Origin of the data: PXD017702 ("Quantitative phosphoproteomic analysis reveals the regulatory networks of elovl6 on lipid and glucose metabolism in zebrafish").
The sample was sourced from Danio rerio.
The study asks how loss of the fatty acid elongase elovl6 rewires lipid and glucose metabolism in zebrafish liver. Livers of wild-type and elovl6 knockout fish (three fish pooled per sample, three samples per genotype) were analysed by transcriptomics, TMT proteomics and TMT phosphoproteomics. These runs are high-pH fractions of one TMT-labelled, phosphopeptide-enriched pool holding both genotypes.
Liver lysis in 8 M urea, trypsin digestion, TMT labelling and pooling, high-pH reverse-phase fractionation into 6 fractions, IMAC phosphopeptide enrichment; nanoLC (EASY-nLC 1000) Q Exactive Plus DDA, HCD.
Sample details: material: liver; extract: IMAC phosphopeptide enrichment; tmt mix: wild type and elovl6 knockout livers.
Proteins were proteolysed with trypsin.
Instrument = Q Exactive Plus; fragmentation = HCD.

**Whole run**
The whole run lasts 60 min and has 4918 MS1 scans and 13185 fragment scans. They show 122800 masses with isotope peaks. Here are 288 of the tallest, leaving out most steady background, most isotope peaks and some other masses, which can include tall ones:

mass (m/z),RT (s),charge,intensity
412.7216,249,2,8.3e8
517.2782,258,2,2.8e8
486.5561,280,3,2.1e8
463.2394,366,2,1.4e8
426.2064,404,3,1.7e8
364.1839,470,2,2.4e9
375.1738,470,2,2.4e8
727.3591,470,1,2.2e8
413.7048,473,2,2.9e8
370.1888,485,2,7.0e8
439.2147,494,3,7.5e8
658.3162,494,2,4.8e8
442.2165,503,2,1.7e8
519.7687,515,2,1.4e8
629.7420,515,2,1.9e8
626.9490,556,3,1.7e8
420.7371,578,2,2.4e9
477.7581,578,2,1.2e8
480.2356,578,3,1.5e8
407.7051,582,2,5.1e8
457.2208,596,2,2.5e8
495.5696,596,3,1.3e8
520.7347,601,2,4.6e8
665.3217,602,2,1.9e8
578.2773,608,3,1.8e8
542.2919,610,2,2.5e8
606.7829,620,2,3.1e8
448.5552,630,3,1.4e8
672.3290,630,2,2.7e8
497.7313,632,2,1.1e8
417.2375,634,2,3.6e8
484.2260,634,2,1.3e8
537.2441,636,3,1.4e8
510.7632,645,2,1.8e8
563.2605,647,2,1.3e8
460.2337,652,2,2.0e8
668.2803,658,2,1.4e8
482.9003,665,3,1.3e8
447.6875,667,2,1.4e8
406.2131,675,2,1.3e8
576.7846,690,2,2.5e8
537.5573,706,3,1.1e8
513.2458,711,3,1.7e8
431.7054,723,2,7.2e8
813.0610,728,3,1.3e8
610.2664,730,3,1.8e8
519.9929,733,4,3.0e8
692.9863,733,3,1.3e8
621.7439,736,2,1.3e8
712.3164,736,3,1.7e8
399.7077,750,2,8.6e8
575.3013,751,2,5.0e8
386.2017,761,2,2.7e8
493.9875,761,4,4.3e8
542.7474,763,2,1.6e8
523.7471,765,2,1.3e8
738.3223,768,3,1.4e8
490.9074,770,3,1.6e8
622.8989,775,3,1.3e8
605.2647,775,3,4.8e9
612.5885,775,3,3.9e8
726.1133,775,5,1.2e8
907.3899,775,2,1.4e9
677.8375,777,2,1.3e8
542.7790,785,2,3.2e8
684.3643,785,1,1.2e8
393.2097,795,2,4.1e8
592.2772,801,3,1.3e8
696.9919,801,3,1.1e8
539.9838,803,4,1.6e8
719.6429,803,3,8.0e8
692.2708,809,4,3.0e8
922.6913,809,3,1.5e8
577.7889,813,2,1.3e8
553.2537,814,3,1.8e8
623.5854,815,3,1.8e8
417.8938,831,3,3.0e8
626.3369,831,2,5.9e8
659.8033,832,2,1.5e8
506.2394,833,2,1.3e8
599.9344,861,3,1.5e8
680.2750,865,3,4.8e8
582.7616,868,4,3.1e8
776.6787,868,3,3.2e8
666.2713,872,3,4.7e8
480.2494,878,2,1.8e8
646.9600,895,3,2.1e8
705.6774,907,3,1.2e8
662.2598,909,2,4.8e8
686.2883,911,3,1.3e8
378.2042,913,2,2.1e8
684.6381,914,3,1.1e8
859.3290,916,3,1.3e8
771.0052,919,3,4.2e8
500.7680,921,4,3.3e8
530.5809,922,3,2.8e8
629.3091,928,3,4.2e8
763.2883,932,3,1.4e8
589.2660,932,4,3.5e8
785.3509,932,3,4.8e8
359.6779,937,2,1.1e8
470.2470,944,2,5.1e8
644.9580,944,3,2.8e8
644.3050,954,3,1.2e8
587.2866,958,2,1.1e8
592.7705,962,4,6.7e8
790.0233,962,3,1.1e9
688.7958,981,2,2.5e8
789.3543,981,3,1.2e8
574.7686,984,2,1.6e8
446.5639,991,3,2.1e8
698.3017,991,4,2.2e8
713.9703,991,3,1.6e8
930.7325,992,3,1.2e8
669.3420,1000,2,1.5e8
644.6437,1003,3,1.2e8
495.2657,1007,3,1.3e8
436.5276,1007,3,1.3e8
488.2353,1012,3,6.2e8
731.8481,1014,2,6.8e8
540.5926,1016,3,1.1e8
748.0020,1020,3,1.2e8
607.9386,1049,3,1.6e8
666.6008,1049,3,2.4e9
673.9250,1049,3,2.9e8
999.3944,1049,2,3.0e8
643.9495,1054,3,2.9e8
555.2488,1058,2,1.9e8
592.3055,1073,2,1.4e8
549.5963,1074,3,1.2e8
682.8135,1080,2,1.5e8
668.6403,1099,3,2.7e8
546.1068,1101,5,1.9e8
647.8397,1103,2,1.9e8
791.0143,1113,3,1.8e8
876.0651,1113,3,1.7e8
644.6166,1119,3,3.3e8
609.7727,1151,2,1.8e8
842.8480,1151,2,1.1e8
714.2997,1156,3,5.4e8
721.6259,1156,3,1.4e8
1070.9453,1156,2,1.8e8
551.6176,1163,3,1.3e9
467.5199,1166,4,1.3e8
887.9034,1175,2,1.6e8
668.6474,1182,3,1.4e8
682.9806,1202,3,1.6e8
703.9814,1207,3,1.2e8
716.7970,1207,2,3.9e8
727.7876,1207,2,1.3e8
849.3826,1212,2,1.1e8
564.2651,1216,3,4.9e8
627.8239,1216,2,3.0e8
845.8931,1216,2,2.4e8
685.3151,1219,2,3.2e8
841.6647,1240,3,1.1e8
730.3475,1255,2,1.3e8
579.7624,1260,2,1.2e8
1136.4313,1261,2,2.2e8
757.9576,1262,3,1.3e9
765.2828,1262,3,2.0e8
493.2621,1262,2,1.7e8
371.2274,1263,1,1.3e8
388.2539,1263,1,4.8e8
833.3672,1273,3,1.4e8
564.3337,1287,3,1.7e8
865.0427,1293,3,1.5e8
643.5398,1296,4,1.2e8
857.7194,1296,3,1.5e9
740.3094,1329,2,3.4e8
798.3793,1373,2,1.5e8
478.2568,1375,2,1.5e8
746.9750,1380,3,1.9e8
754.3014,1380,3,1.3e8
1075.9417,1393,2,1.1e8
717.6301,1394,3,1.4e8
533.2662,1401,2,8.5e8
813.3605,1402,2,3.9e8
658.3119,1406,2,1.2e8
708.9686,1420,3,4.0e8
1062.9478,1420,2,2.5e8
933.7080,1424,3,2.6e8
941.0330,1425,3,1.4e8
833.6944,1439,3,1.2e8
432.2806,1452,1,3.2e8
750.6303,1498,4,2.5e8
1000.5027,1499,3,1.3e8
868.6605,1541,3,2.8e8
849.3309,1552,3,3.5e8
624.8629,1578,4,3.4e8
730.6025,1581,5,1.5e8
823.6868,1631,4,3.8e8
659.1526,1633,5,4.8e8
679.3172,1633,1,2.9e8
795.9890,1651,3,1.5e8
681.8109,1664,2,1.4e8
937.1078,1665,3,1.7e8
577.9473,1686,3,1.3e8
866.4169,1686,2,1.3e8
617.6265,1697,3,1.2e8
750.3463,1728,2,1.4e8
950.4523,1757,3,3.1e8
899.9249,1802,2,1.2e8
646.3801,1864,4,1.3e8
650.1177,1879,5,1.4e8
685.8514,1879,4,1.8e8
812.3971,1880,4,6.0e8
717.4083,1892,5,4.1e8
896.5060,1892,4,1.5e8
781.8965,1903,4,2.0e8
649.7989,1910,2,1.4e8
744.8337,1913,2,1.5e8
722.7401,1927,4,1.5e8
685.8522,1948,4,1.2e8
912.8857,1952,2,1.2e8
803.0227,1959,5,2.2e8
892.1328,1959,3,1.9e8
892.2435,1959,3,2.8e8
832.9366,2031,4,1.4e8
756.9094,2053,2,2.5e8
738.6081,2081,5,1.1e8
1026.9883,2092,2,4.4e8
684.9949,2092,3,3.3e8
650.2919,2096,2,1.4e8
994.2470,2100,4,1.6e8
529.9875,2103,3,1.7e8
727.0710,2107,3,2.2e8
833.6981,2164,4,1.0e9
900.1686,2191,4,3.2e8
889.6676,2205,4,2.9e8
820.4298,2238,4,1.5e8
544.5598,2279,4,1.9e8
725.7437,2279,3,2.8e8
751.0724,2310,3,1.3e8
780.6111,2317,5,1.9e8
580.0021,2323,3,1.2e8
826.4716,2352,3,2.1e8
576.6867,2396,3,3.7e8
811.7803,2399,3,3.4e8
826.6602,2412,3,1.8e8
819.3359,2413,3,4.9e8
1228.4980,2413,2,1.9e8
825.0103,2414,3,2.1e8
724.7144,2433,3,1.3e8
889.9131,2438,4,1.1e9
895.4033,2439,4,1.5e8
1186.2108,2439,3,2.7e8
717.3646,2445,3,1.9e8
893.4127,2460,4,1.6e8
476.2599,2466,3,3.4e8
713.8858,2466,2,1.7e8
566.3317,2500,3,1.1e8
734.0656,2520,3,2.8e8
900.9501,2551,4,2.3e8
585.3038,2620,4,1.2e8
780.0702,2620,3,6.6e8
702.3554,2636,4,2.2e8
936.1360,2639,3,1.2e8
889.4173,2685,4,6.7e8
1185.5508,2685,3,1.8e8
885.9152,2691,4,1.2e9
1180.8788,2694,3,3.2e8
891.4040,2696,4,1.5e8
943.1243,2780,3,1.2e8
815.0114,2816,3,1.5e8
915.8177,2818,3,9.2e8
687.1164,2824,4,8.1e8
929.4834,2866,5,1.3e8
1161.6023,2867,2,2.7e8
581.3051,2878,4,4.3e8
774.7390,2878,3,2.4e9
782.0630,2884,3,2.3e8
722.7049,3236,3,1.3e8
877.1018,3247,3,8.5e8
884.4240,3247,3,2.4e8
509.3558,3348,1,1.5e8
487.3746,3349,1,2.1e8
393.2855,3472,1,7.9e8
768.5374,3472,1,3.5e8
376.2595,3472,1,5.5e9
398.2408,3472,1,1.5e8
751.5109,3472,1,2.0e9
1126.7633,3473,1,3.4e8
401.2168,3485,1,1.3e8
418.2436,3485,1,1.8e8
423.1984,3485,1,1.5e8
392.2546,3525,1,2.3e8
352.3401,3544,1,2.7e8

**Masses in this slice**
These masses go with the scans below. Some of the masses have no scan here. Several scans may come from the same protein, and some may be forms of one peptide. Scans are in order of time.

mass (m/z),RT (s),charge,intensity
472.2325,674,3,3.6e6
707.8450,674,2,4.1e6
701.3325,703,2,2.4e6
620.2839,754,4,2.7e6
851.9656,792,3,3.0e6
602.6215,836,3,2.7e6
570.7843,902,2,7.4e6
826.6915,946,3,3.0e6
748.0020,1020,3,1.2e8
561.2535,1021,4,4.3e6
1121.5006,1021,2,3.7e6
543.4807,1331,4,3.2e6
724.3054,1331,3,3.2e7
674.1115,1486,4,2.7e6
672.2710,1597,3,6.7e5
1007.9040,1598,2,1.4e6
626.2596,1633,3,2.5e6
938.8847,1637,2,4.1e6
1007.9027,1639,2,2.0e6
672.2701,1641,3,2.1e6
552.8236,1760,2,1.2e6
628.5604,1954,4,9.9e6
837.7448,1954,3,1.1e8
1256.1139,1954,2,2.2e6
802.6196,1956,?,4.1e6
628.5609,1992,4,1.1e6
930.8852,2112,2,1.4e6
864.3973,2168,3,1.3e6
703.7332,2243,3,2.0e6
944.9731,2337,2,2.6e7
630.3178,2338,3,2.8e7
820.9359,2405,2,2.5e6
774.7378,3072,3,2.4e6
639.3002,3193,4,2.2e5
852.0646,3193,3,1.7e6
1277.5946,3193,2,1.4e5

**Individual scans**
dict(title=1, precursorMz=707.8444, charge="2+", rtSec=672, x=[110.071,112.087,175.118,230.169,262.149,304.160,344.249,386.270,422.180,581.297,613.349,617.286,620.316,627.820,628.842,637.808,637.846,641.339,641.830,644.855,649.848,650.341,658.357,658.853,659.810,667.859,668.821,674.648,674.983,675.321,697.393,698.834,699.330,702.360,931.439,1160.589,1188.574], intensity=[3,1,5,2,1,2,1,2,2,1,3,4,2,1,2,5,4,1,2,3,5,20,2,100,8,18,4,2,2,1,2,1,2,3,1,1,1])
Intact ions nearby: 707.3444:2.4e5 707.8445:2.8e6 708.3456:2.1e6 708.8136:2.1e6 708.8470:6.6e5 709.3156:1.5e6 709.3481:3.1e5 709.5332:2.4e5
Top hit: [+229.1629]-RQNS[+79.9663]VVC[+57.0215]SR, probability 99%
Identified fragments: 112.087 [Imm-R-NH3], 175.118 [y1], 230.169 [whole tag], 262.149 [y2], 386.270 [b1], 422.180 [y3], 620.316 [y5], 658.853 [precursor-H3PO4++], 697.393 [b4-H3PO4], 698.834 [precursor-H2O++], 699.330 [precursor-NH3++], 931.439 [y8-H3PO4]

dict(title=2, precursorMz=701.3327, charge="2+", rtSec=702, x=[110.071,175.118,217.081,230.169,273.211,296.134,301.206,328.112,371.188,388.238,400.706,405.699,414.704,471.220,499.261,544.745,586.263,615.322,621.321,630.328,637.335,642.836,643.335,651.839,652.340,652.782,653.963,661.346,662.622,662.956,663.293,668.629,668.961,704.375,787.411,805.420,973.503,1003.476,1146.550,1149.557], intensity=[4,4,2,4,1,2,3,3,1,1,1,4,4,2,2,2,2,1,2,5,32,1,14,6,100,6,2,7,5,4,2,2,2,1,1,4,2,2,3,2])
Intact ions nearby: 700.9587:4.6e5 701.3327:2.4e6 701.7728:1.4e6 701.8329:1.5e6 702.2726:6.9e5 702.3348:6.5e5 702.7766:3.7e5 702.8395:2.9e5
Top hit: [+229.1629]-ASGGTTTPAS[+79.9663]SR, probability 40%; else [+229.1629]-ASGGTTTPASS[+79.9663]R, probability 40%; else anything else, probability 20%
The doubt is over which residue is modified.
Identified fragments for the first candidate: 175.118 [y1], 230.169 [whole tag], 273.211 [a1], 301.206 [b1], 371.188 [int(TTPA)], 388.238 [b2], 499.261 [y5-H3PO4], 652.340 [precursor-H3PO4++], 704.375 [b6], 787.411 [b7-H2O], 805.420 [b7], 973.503 [b9], 1003.476 [y11-H3PO4]

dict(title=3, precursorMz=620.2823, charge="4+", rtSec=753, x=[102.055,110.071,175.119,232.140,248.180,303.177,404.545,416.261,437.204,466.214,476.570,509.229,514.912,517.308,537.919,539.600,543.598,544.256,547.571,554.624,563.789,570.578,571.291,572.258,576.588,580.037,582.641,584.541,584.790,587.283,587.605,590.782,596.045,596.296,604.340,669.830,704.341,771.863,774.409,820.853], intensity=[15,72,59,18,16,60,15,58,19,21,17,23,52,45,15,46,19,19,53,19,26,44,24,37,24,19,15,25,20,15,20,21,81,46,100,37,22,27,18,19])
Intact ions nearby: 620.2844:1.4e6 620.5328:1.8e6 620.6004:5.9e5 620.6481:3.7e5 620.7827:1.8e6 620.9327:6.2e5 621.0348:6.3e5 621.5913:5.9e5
Top hit: [+229.1629]-RNS[+79.9663]YRGHESEDSM[+15.9949]STLAGR, probability 90%; else [+229.1629]-RNSYRGHES[+79.9663]EDSM[+15.9949]STLAGR, probability 5%
The doubt is over which residue is modified.
Identified fragments for the first candidate: 102.055 [Imm-E], 110.071 [Imm-H], 175.119 [y1], 232.140 [y2], 303.177 [y3], 416.261 [y4], 437.204 [b8+++], 466.214 [b9+++], 509.229 [b10+++], 517.308 [y5], 547.571 [b11+++], 590.782 [b7++], 604.340 [y6], 771.863 [b11-H3PO4++], 774.409 [y8-CH4SO], 820.853 [b11++]

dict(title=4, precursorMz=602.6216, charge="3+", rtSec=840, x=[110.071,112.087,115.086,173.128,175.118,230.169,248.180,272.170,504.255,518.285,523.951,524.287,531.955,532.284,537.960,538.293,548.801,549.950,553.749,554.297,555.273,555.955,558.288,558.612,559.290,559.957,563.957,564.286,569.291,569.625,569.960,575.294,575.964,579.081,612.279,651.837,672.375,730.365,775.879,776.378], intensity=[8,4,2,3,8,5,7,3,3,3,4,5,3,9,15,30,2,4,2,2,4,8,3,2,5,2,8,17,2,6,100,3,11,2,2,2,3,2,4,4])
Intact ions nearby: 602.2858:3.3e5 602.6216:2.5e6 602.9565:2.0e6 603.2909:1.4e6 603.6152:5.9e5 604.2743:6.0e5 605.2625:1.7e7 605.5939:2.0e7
Top hit: [+229.1629]-AEELPGNRHS[+79.9663]SSGR, probability 60%; else [+229.1629]-AEELPGNRHSS[+79.9663]SGR, probability 15%; else [+229.1629]-AEELPGNRHSSS[+79.9663]GR, probability 10%
The doubt is over which residue is modified.
Identified fragments for the first candidate: 110.071 [Imm-H], 112.087 [Imm-R-NH3], 175.118 [y1], 230.169 [whole tag], 548.801 [b8++], 559.290 [b3], 569.960 [precursor-H3PO4+++], 575.294 [y11-H3PO4++], 612.279 [y6-H3PO4], 651.837 [b10-H3PO4++], 672.375 [b4]

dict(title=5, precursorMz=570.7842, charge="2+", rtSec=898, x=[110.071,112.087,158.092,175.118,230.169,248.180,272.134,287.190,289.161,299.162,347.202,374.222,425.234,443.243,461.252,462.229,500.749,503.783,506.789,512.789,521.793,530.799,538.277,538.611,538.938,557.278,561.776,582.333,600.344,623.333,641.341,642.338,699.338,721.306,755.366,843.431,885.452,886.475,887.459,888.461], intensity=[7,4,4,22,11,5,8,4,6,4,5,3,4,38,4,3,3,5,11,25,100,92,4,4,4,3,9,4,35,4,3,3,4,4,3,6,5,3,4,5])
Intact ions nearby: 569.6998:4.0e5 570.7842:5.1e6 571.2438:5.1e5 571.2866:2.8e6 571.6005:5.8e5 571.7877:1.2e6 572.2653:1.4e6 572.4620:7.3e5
Top hit: [+229.1629]-GSS[+79.9663]PTLNR, probability 98%
Identified fragments: 112.087 [Imm-R-NH3], 158.092 [y1-NH3], 175.118 [y1], 230.169 [whole tag], 272.134 [y2-NH3], 287.190 [b1], 289.161 [y2], 374.222 [b2], 443.243 [b3-H3PO4], 521.793 [precursor-H3PO4++], 561.776 [precursor-H2O++], 582.333 [y5-H2O], 600.344 [y5], 641.341 [b5-H3PO4], 721.306 [b5-H2O]

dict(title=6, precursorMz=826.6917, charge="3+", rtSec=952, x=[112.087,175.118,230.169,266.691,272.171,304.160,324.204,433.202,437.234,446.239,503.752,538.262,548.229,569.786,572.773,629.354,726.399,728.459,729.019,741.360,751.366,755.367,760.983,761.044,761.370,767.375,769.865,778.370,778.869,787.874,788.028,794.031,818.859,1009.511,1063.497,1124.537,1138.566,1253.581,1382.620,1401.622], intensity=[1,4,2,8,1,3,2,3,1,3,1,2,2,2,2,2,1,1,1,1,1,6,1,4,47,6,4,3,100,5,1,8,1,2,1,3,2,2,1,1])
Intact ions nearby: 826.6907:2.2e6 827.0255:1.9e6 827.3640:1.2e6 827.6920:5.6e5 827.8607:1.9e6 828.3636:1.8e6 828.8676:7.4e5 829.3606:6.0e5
Top hit: [+229.1629]-RENPPAEDS[+79.9663]S[+79.9663]DEDDK[+229.1629]R, probability 90%
Identified fragments: 112.087 [Imm-R-NH3], 175.118 [y1], 230.169 [whole tag], 266.691 [y2++], 324.204 [y3++], 437.234 [y5-H2O++], 446.239 [y5++], 503.752 [y6++], 538.262 [y7-H3PO4++], 569.786 [b8++], 629.354 [b3], 794.031 [precursor-H3PO4+++], 1138.566 [b8]

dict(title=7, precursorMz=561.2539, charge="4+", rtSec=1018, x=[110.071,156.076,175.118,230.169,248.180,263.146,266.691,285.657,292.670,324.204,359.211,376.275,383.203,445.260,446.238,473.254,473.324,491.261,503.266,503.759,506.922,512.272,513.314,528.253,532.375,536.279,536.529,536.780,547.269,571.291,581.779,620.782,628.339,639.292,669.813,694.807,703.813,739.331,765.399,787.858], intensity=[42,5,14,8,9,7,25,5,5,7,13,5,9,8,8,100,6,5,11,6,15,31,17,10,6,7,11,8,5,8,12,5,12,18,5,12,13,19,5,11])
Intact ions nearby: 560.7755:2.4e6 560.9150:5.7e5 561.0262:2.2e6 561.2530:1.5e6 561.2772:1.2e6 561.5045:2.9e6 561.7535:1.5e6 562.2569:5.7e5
Relative to scan 6, this peptide measures about 236.07 Da lighter. Shared peaks include scan 6's y1, y2++, y3++ and y5++.
Top hit: [+229.1629]-ENPPAEDS[+79.9663]SDEDDK[+229.1629]R, probability 90%; else [+229.1629]-ENPPAEDSS[+79.9663]DEDDK[+229.1629]R, probability 10%
The doubt is over which residue is modified.
Identified fragments for the first candidate: 175.118 [y1], 230.169 [whole tag], 266.691 [y2++], 324.204 [y3++], 359.211 [b1], 445.260 [a2], 446.238 [y5++], 473.254 [b2], 532.375 [y2], 547.269 [y7++], 581.779 [y8-H3PO4++], 639.292 [y9-H3PO4++], 703.813 [y10-H3PO4++], 739.331 [y11-H3PO4++], 787.858 [y12-H3PO4++]

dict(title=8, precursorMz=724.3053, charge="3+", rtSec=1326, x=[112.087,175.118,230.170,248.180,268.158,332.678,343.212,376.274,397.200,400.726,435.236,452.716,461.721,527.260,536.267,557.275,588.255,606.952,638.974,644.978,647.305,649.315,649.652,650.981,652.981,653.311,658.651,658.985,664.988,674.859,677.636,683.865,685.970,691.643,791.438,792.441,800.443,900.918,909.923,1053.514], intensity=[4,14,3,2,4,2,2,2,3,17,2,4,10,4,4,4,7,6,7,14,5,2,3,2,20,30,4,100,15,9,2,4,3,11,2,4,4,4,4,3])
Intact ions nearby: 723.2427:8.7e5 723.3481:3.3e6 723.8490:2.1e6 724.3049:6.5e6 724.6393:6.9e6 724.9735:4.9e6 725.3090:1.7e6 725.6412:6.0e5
Top hit: [+229.1629]-RLGEDS[+79.9663]S[+79.9663]DEEEGFRR, probability 99%
Identified fragments: 112.087 [Imm-R-NH3], 175.118 [y1], 230.170 [whole tag], 268.158 [y4++], 332.678 [y5++], 343.212 [b4++], 397.200 [y6++], 400.726 [b5++], 435.236 [b6-H3PO4++], 452.716 [y7-H2O++], 461.721 [y7++], 691.643 [precursor-H3PO4+++], 800.443 [b5]

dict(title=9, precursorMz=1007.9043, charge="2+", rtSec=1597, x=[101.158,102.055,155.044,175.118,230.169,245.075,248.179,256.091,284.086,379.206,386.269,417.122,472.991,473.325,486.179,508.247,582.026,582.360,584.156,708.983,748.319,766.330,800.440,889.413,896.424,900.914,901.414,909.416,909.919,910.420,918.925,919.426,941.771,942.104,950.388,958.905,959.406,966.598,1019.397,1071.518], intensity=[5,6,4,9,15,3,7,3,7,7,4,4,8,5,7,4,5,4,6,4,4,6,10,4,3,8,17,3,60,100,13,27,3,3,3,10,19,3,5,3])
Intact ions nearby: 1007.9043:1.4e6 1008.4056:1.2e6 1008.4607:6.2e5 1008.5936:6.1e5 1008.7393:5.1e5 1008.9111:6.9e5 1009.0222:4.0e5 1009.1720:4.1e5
Top hit: [+229.1629]-RLGEDS[+79.9663]S[+79.9663]DEEEGFR, probability 90%
Identified fragments: 102.055 [Imm-E], 175.118 [y1], 230.169 [whole tag], 379.206 [y3], 386.269 [b1], 508.247 [y4], 748.319 [y6-H2O], 766.330 [y6], 800.440 [b5], 958.905 [precursor-H3PO4++], 959.406 [precursor-H3PO4++ M+1]

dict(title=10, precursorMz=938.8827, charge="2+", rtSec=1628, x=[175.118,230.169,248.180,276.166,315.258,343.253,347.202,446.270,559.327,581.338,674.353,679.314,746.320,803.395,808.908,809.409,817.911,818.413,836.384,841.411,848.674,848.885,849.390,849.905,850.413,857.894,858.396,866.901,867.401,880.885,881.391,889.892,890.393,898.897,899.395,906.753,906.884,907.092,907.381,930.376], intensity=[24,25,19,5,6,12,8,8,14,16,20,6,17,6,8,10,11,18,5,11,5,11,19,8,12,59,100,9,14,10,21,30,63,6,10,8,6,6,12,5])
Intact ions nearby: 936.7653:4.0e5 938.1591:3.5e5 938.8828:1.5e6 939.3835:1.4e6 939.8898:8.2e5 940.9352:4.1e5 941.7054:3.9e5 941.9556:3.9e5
Top hit: [+229.1629]-LTDDEM[+15.9949]T[+79.9663]GY[+79.9663]VATR, probability 99%
Identified fragments: 175.118 [y1], 230.169 [whole tag], 276.166 [y2], 315.258 [a1], 343.253 [b1], 347.202 [y3], 446.270 [y4], 559.327 [b3], 674.353 [b4], 746.320 [y6], 803.395 [b5], 889.892 [precursor-H3PO4++], 890.393 [precursor-H3PO4++ M+1], 906.884 [precursor-CH4SO++], 907.381 [precursor-CH4SO++ M+1], 930.376 [precursor-NH3++]

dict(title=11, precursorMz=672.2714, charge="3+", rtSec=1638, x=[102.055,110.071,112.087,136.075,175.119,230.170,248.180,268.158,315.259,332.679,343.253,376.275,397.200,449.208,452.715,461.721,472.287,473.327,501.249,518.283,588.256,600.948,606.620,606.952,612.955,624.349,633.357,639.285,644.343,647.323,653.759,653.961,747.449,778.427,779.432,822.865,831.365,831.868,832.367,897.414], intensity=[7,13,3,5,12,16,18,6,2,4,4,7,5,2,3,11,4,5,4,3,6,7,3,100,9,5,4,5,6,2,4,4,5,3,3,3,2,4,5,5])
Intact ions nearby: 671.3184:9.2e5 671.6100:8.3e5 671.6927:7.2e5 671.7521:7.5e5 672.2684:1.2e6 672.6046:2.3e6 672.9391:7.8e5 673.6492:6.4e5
Against scan 8, this peptide measures about 156.10 Da lighter. Shared peaks include scan 8's y1, y4++, y5++, y6++ and y7++. Moved by the same mass: scan 8's b5 to 644.343 (b4 here).
Top hit: [+229.1629]-LGEDS[+79.9663]S[+79.9663]DEEEGFRR, probability 99%
Identified fragments: 102.055 [Imm-E], 112.087 [Imm-R-NH3], 175.119 [y1], 230.170 [whole tag], 268.158 [y4++], 315.259 [a1], 332.679 [y5++], 343.253 [b1], 397.200 [y6++], 452.715 [y7-H2O++], 461.721 [y7++], 518.283 [y4-NH3], 644.343 [b4], 647.323 [y5-NH3]

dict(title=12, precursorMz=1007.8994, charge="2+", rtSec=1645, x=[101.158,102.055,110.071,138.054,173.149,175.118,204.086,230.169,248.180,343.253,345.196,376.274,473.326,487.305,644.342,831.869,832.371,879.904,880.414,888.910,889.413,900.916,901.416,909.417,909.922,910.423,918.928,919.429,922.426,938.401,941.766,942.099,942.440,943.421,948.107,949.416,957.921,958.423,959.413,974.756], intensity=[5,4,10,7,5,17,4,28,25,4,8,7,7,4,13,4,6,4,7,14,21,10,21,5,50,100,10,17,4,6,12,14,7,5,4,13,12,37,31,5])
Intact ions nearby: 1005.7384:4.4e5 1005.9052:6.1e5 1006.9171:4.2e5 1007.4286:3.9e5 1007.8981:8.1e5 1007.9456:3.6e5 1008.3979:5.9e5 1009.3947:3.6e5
Same neutral mass as scan 11, in a different charge state and at about the same time. Shared peaks include that scan's b1, b4 and y1.
Top hit: [+229.1629]-LGEDS[+79.9663]S[+79.9663]DEEEGFRR, probability 90%
Identified fragments: 102.055 [Imm-E], 175.118 [y1], 230.169 [whole tag], 343.253 [b1], 644.342 [b4], 922.426 [y7]

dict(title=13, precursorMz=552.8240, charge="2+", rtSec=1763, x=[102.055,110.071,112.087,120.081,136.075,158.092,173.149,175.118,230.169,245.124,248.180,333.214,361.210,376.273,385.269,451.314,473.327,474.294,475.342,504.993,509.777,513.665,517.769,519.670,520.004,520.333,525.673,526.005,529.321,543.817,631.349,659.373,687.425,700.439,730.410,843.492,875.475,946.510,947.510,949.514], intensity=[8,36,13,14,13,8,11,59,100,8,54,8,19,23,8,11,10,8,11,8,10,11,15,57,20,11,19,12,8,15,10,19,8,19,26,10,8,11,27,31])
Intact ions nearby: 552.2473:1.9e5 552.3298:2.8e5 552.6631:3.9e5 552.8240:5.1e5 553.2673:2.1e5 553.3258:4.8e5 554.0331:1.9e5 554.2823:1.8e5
Top hit: [+229.1629]-MIANALSR, probability 99%
Identified fragments: 112.087 [Imm-R-NH3], 158.092 [y1-NH3], 175.118 [y1], 230.169 [whole tag], 245.124 [y2-NH3], 333.214 [a1], 361.210 [b1], 474.294 [b2], 543.817 [precursor-H2O++], 631.349 [y6], 659.373 [b4], 730.410 [b5], 843.492 [b6]

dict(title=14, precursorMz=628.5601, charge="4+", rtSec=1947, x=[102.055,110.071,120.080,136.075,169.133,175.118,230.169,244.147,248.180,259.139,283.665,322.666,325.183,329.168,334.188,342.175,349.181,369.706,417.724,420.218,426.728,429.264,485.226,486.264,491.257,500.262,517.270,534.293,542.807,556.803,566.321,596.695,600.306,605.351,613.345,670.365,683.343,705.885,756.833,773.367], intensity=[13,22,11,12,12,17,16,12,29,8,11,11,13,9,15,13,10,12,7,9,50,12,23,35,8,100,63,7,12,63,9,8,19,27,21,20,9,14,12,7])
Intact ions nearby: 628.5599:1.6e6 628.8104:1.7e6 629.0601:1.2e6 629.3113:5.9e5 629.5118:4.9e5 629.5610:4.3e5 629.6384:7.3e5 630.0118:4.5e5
Top hit: [+229.1629]-GAAHTANFLLNASGGTTT[+79.9663]PASSR, probability 90%
Identified fragments: 110.071 [Imm-H], 120.080 [Imm-F], 175.118 [y1], 230.169 [whole tag], 259.139 [y5++], 283.665 [b4++], 325.183 [b5-H2O++], 334.188 [b5++], 349.181 [y3], 369.706 [b6++], 417.724 [b7-H2O++], 420.218 [y4], 426.728 [b7++], 429.264 [b3], 491.257 [b8-H2O++], 500.262 [b8++], 517.270 [y5], 556.803 [b9++], 566.321 [b4], 600.306 [y6-H3PO4], 613.345 [b10++], 670.365 [b11++], 705.885 [b12++]

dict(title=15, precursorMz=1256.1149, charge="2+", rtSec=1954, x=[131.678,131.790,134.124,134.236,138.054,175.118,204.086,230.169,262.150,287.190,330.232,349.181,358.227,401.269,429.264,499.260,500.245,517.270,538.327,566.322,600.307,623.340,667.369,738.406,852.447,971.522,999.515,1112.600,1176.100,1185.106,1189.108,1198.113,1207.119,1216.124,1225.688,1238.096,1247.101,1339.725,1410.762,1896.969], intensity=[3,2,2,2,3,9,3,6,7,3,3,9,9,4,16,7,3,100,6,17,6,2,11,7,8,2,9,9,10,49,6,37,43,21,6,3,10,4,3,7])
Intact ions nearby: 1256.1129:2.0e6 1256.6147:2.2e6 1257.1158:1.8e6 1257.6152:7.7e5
Same neutral mass as scan 14, at another charge and at about the same time. The peaks in common include scan 14's b3, b4, y1, y3 and y5.
Top hit: [+229.1629]-GAAHTANFLLNASGGTTT[+79.9663]PASSR, probability 95%
Identified fragments: 175.118 [y1], 230.169 [whole tag], 262.150 [y2], 287.190 [b1], 330.232 [a2], 349.181 [y3], 358.227 [b2], 401.269 [a3], 429.264 [b3], 499.260 [y5-H2O], 500.245 [y5-NH3], 517.270 [y5], 538.327 [a4], 566.322 [b4], 600.307 [y6-H3PO4], 667.369 [b5], 738.406 [b6], 852.447 [b7], 971.522 [a8], 999.515 [b8], 1112.600 [b9], 1207.119 [precursor-H3PO4++], 1225.688 [b10], 1247.101 [precursor-H2O++], 1339.725 [b11], 1410.762 [b12], 1896.969 [b18-H3PO4]

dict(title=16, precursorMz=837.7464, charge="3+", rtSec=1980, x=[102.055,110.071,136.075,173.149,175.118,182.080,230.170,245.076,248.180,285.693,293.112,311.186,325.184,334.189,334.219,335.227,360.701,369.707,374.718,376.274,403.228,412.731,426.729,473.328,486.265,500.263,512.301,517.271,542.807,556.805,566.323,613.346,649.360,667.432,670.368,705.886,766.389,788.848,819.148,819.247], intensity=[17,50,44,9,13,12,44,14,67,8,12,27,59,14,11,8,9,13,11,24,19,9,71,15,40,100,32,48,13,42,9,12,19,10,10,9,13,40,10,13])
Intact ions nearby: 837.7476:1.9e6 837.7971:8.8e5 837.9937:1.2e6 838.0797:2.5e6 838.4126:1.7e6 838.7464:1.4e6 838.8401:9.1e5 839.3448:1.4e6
Same neutral mass as scan 15, in a different charge state and at about the same time. Shared peaks include scan 15's b4, y1 and y5.
Top hit: [+229.1629]-GAAHTANFLLNASGGTTT[+79.9663]PASSR, probability 60%; else [+229.1629]-GAAHTANFLLNAS[+79.9663]GGTTTPASSR, probability 15%; else [+229.1629]-GAAHTANFLLNASGGTT[+79.9663]TPASSR, probability 10%; else [+229.1629]-GAAHTANFLLNASGGT[+79.9663]TTPASSR, probability 10%
The doubt is over which residue is modified.
Identified fragments for the first candidate: 110.071 [Imm-H], 175.118 [y1], 230.170 [whole tag], 325.184 [b5-H2O++], 334.189 [b5++], 360.701 [b6-H2O++], 369.707 [b6++], 426.729 [b7++], 500.263 [b8++], 517.271 [y5], 556.805 [b9++], 566.323 [b4], 613.346 [b10++], 649.360 [b5-H2O], 670.368 [b11++], 705.886 [b12++]

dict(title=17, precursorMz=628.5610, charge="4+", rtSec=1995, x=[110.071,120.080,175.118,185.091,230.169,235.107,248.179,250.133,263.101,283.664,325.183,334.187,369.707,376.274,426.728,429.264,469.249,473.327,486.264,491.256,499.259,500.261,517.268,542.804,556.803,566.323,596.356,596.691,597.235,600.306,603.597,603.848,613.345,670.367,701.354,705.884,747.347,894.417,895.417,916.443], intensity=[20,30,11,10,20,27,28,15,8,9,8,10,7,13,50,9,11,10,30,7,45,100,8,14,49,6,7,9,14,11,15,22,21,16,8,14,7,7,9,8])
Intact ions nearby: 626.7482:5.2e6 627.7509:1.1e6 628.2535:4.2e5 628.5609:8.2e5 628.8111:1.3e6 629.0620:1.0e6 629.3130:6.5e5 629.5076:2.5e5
The same neutral mass as scan 15, at another charge. A modification may sit on another residue here, which would move the fragments between the two sites. Shared peaks include that scan's b3, b4 and y1.
Top hit: [+229.1629]-GAAHTANFLLNASGGTTTPASS[+79.9663]R, probability 50%; else [+229.1629]-GAAHTANFLLNASGGTTTPAS[+79.9663]SR, probability 45%
The doubt is over which residue is modified.
Identified fragments for the first candidate: 110.071 [Imm-H], 120.080 [Imm-F], 175.118 [y1], 230.169 [whole tag], 250.133 [y5-H3PO4++], 283.664 [b4++], 325.183 [b5-H2O++], 334.187 [b5++], 369.707 [b6++], 426.728 [b7++], 429.264 [b3], 491.256 [b8-H2O++], 499.259 [y5-H3PO4], 500.261 [b8++], 556.803 [b9++], 566.323 [b4], 597.235 [y5], 600.306 [y6-H3PO4], 613.345 [b10++], 670.367 [b11++], 701.354 [y7-H3PO4], 705.884 [b12++], 916.443 [y10-H3PO4]

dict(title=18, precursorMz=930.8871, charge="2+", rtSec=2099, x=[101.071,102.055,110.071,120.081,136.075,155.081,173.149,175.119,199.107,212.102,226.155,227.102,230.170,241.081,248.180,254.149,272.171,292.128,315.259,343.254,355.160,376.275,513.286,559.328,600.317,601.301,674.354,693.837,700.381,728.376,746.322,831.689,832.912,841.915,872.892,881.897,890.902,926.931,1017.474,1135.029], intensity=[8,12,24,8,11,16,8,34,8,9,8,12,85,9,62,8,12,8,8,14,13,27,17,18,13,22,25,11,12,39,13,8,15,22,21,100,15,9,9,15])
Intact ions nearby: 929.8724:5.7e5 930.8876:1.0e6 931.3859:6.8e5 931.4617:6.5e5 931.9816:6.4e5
Relative to scan 10, the neutral mass is about 15.99 Da lighter. Shared peaks include scan 10's b1, b3, b4, y1 and y6.
Top hit: [+229.1629]-LTDDEMT[+79.9663]GY[+79.9663]VATR, probability 60%; else [+229.1629]-LTDDEMT[+79.9663]GYVAT[+79.9663]R, probability 25%
The doubt is over which residue is modified.
Identified fragments for the first candidate: 102.055 [Imm-E], 136.075 [Imm-Y], 175.119 [y1], 230.170 [whole tag], 315.259 [a1], 343.254 [b1], 559.328 [b3], 674.354 [b4], 746.322 [y6], 881.897 [precursor-H3PO4++], 1017.474 [b7-H3PO4]

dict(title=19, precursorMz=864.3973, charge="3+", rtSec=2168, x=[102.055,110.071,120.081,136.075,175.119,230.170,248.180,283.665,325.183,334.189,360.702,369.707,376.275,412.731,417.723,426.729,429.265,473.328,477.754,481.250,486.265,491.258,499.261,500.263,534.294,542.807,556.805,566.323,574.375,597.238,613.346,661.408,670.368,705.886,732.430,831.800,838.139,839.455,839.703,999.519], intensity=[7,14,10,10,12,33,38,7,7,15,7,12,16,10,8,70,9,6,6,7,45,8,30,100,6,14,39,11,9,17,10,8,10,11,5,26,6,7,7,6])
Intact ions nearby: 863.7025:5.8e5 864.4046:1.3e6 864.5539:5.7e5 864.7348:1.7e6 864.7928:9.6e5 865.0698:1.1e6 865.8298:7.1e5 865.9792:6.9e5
Top hit: [+229.1629]-GAAHTANFLLNASGGTTT[+79.9663]PAS[+79.9663]SR, probability 25%; else [+229.1629]-GAAHTANFLLNASGGTTT[+79.9663]PASS[+79.9663]R, probability 25%; else [+229.1629]-GAAHTANFLLNAS[+79.9663]GGTTTPAS[+79.9663]SR, probability 15%; else [+229.1629]-GAAHTANFLLNAS[+79.9663]GGTTTPASS[+79.9663]R, probability 15%; else anything else, probability 20%
The doubt is over which residue is modified.
Identified fragments for the first candidate: 110.071 [Imm-H], 120.081 [Imm-F], 175.119 [y1], 230.170 [whole tag], 283.665 [b4++], 325.183 [b5-H2O++], 334.189 [b5++], 360.702 [b6-H2O++], 369.707 [b6++], 417.723 [b7-H2O++], 426.729 [b7++], 429.265 [b3], 491.258 [b8-H2O++], 499.261 [y5-H3PO4], 500.263 [b8++], 556.805 [b9++], 566.323 [b4], 597.238 [y5], 613.346 [b10++], 670.368 [b11++], 705.886 [b12++], 999.519 [b8]

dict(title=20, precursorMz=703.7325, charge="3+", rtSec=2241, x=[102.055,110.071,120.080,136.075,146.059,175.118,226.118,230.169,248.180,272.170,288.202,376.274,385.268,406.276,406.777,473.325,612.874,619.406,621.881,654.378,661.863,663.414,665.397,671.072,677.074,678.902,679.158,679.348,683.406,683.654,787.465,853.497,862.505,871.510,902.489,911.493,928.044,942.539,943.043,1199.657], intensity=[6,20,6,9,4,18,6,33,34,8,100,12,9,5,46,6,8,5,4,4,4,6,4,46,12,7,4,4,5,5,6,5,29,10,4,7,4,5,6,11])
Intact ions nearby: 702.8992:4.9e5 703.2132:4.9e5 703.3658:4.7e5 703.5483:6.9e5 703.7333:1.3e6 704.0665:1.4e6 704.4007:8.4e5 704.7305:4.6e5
Top hit: [+229.1629]-RK[+229.1629]S[+79.9663]PVTDLLSADIR, probability 90%
Identified fragments: 175.118 [y1], 230.169 [whole tag], 288.202 [y2], 406.777 [b3-H3PO4++], 612.874 [b7-H3PO4++], 661.863 [b7++], 671.072 [precursor-H3PO4+++], 787.465 [y7], 862.505 [b12-H3PO4++], 902.489 [y8], 911.493 [b12++], 1199.657 [y11]

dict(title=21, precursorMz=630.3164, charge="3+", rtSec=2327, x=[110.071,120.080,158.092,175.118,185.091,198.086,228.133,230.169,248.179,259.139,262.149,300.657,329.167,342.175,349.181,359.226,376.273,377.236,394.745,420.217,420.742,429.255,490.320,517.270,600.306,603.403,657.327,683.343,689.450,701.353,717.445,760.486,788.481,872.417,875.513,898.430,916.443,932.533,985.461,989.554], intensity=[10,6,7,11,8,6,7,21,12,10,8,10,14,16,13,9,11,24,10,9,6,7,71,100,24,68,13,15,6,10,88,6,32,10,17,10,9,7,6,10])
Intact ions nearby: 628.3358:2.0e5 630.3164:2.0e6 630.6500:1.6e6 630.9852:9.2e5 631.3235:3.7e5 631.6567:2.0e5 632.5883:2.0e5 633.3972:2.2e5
Against scan 14, this peptide measures about 622.28 Da lighter. Recurring here: scan 14's y1, y3, y4, y5 and y5++.
Top hit: [+229.1629]-FLLNASGGTTT[+79.9663]PASSR, probability 98%
Identified fragments: 120.080 [Imm-F], 158.092 [y1-NH3], 175.118 [y1], 228.133 [int(LN)], 230.169 [whole tag], 259.139 [y5++], 262.149 [y2], 300.657 [y6-H3PO4++], 349.181 [y3], 377.236 [b1], 420.217 [y4], 490.320 [b2], 517.270 [y5], 600.306 [y6-H3PO4], 603.403 [b3], 689.450 [a4], 701.353 [y7-H3PO4], 717.445 [b4], 760.486 [a5], 788.481 [b5], 875.513 [b6], 916.443 [y10-H3PO4], 932.533 [b7], 989.554 [b8]

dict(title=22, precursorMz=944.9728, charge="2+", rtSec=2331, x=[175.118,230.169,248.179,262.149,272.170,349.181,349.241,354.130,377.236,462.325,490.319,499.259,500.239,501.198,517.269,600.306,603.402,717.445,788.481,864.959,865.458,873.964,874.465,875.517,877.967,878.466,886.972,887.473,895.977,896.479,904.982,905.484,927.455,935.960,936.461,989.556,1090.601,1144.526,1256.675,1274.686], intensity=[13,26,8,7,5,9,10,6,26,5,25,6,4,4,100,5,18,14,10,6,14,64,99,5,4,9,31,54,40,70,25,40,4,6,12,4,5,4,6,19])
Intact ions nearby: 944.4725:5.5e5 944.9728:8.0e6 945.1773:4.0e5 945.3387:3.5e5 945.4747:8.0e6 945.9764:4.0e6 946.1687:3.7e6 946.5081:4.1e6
The same neutral mass as scan 21, in a different charge state and at about the same time. The peaks in common include scan 21's b4, b5, b6, b8, y1, y2, y3 and y5.
Top hit: [+229.1629]-FLLNASGGTTT[+79.9663]PASSR, probability 98%
Identified fragments: 175.118 [y1], 230.169 [whole tag], 262.149 [y2], 349.181 [y3], 349.241 [a1], 377.236 [b1], 462.325 [a2], 490.319 [b2], 499.259 [y5-H2O], 500.239 [y5-NH3], 517.269 [y5], 600.306 [y6-H3PO4], 603.402 [b3], 717.445 [b4], 788.481 [b5], 875.517 [b6], 895.977 [precursor-H3PO4++], 896.479 [precursor-H3PO4++ M+1], 935.960 [precursor-H2O++], 936.461 [precursor-NH3++], 989.556 [b8], 1090.601 [b9], 1274.686 [b11-H3PO4]

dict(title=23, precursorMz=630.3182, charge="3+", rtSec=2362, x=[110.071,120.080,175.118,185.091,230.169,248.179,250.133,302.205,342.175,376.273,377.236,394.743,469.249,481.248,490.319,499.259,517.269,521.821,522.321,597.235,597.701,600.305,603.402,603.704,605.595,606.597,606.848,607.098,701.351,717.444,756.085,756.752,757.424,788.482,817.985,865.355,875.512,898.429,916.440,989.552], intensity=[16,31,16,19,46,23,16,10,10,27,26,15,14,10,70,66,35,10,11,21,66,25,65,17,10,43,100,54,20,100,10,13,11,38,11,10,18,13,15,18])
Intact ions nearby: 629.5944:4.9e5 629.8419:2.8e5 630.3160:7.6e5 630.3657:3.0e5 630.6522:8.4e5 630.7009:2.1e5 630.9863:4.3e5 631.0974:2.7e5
The same neutral mass as scan 22, at another charge. A modification may sit on another residue here, which would move the fragments between the two sites. The peaks in common include scan 22's b1, b2, b3, b4, b5, b6, b8 and y1.
Top hit: [+229.1629]-FLLNASGGTTTPASS[+79.9663]R, probability 60%; else [+229.1629]-FLLNASGGTTTPAS[+79.9663]SR, probability 35%
The doubt is over which residue is modified.
Identified fragments for the first candidate: 120.080 [Imm-F], 175.118 [y1], 230.169 [whole tag], 250.133 [y5-H3PO4++], 377.236 [b1], 490.319 [b2], 499.259 [y5-H3PO4], 597.235 [y5], 600.305 [y6-H3PO4], 603.402 [b3], 701.351 [y7-H3PO4], 717.444 [b4], 788.482 [b5], 875.512 [b6], 916.440 [y10-H3PO4], 989.552 [b8]

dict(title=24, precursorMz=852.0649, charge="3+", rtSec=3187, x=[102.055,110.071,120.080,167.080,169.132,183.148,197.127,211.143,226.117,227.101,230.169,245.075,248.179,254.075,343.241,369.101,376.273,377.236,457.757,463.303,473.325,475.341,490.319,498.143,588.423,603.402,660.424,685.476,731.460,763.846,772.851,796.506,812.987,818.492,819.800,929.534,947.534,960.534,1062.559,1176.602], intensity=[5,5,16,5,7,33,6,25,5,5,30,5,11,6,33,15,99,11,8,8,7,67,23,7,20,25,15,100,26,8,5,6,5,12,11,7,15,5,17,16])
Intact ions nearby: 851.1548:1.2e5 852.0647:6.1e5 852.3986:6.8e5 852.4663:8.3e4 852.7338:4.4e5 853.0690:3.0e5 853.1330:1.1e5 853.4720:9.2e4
Top hit: [+229.1629]-FILGASEDNS[+79.9663]S[+79.9663]DDEPLVK[+229.1629], probability 99%
Identified fragments: 102.055 [Imm-E], 120.080 [Imm-F], 183.148 [int(PL-CO)], 211.143 [int(PL)], 227.101 [int(EP)], 230.169 [whole tag], 245.075 [int(ED)], 343.241 [y4++], 376.273 [y1], 377.236 [b1], 475.341 [y2], 490.319 [b2], 588.423 [y3], 603.402 [b3], 660.424 [b4], 685.476 [y4], 731.460 [b5], 796.506 [y5-H2O], 818.492 [b6], 947.534 [b7], 1062.559 [b8], 1176.602 [b9]

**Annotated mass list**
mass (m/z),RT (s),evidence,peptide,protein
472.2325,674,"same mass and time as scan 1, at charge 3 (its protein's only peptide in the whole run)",[+229.1629]-RQNS[+79.9663]VVC[+57.0215]SR,frmd8 (rests on one peptide)
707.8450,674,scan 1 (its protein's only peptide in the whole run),[+229.1629]-RQNS[+79.9663]VVC[+57.0215]SR,frmd8 (rests on one peptide)
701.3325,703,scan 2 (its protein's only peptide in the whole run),[+229.1629]-ASGGTTTPAS[+79.9663]SR (only a guess),"aclya, if the peptide is right (rests on one peptide)"
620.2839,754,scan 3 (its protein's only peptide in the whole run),[+229.1629]-RNS[+79.9663]YRGHESEDSM[+15.9949]STLAGR (site uncertain),neo1a (rests on one peptide)
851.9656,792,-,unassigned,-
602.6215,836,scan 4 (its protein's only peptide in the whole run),[+229.1629]-AEELPGNRHS[+79.9663]SSGR (site uncertain),shroom2a (rests on one peptide)
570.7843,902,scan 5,[+229.1629]-GSS[+79.9663]PTLNR,acacb
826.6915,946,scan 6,[+229.1629]-RENPPAEDS[+79.9663]S[+79.9663]DEDDK[+229.1629]R,stt3b
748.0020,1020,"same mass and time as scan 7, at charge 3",[+229.1629]-ENPPAEDS[+79.9663]SDEDDK[+229.1629]R (site uncertain),stt3b
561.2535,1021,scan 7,[+229.1629]-ENPPAEDS[+79.9663]SDEDDK[+229.1629]R (site uncertain),stt3b
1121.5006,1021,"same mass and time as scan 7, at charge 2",[+229.1629]-ENPPAEDS[+79.9663]SDEDDK[+229.1629]R (site uncertain),stt3b
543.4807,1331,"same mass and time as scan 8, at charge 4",[+229.1629]-RLGEDS[+79.9663]S[+79.9663]DEEEGFRR,baz2a
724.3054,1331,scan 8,[+229.1629]-RLGEDS[+79.9663]S[+79.9663]DEEEGFRR,baz2a
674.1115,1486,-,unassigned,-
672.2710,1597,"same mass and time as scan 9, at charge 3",[+229.1629]-RLGEDS[+79.9663]S[+79.9663]DEEEGFR,baz2a
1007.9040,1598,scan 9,[+229.1629]-RLGEDS[+79.9663]S[+79.9663]DEEEGFR,baz2a
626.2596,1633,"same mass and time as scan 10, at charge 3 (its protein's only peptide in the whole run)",[+229.1629]-LTDDEM[+15.9949]T[+79.9663]GY[+79.9663]VATR,mapk14b (rests on one peptide)
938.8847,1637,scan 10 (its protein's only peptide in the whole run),[+229.1629]-LTDDEM[+15.9949]T[+79.9663]GY[+79.9663]VATR,mapk14b (rests on one peptide)
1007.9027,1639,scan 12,[+229.1629]-LGEDS[+79.9663]S[+79.9663]DEEEGFRR,baz2a
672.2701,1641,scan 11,[+229.1629]-LGEDS[+79.9663]S[+79.9663]DEEEGFRR,baz2a
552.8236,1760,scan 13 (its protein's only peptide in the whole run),[+229.1629]-MIANALSR,si:ch211-160d20.3 (rests on one peptide)
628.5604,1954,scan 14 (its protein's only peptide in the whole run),[+229.1629]-GAAHTANFLLNASGGTTT[+79.9663]PASSR,aclya (rests on one peptide)
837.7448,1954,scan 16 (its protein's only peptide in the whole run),[+229.1629]-GAAHTANFLLNASGGTTT[+79.9663]PASSR (site uncertain),aclya (rests on one peptide)
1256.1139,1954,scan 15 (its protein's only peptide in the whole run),[+229.1629]-GAAHTANFLLNASGGTTT[+79.9663]PASSR,aclya (rests on one peptide)
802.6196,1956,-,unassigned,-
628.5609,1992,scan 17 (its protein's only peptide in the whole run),[+229.1629]-GAAHTANFLLNASGGTTTPASS[+79.9663]R (site uncertain),aclya (rests on one peptide)
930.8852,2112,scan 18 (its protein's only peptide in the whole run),[+229.1629]-LTDDEMT[+79.9663]GY[+79.9663]VATR (site uncertain),mapk14b (rests on one peptide)
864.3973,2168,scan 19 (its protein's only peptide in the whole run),[+229.1629]-GAAHTANFLLNASGGTTT[+79.9663]PAS[+79.9663]SR (only a guess),"aclya, if the peptide is right (rests on one peptide)"
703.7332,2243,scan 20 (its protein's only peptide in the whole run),[+229.1629]-RK[+229.1629]S[+79.9663]PVTDLLSADIR,cep350 (rests on one peptide)
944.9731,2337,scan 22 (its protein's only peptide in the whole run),[+229.1629]-FLLNASGGTTT[+79.9663]PASSR,aclya (rests on one peptide)
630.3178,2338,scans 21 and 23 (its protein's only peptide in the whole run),[+229.1629]-FLLNASGGTTT[+79.9663]PASSR,aclya (rests on one peptide)
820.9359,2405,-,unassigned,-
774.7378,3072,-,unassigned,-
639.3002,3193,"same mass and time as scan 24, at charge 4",[+229.1629]-FILGASEDNS[+79.9663]S[+79.9663]DDEPLVK[+229.1629],acacb
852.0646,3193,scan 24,[+229.1629]-FILGASEDNS[+79.9663]S[+79.9663]DDEPLVK[+229.1629],acacb
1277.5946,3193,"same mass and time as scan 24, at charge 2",[+229.1629]-FILGASEDNS[+79.9663]S[+79.9663]DDEPLVK[+229.1629],acacb

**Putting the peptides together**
- Scans 5 and 24: 2 peptides of Acetyl-CoA carboxylase 2 isoform X1 (acacb, A0AC58JNX1). These scans cover residues 70-87 and 1253-1260 of its 2386 residues.
- Scans 6 and 7: 2 peptides of Dolichyl-diphosphooligosaccharide--protein glycosyltransferase subunit STT3B (stt3b, E7EZE2). These scans cover residues 471-486 of its 805 residues.
- Scans 8, 9, 11 and 12: 3 peptides of Bromodomain adjacent to zinc finger domain protein 2A (baz2a, A0A8M1P2D8). These scans cover residues 2305-2319 of its 2460 residues.
- Scans 14, 15, 16, 17, 21, 22 and 23: 2 peptides of ATP-citrate synthase isoform X1 (aclya, A0AC58ILN4). These scans cover residues 430-452 of its 1092 residues. Scans 2 and 19 may belong here too.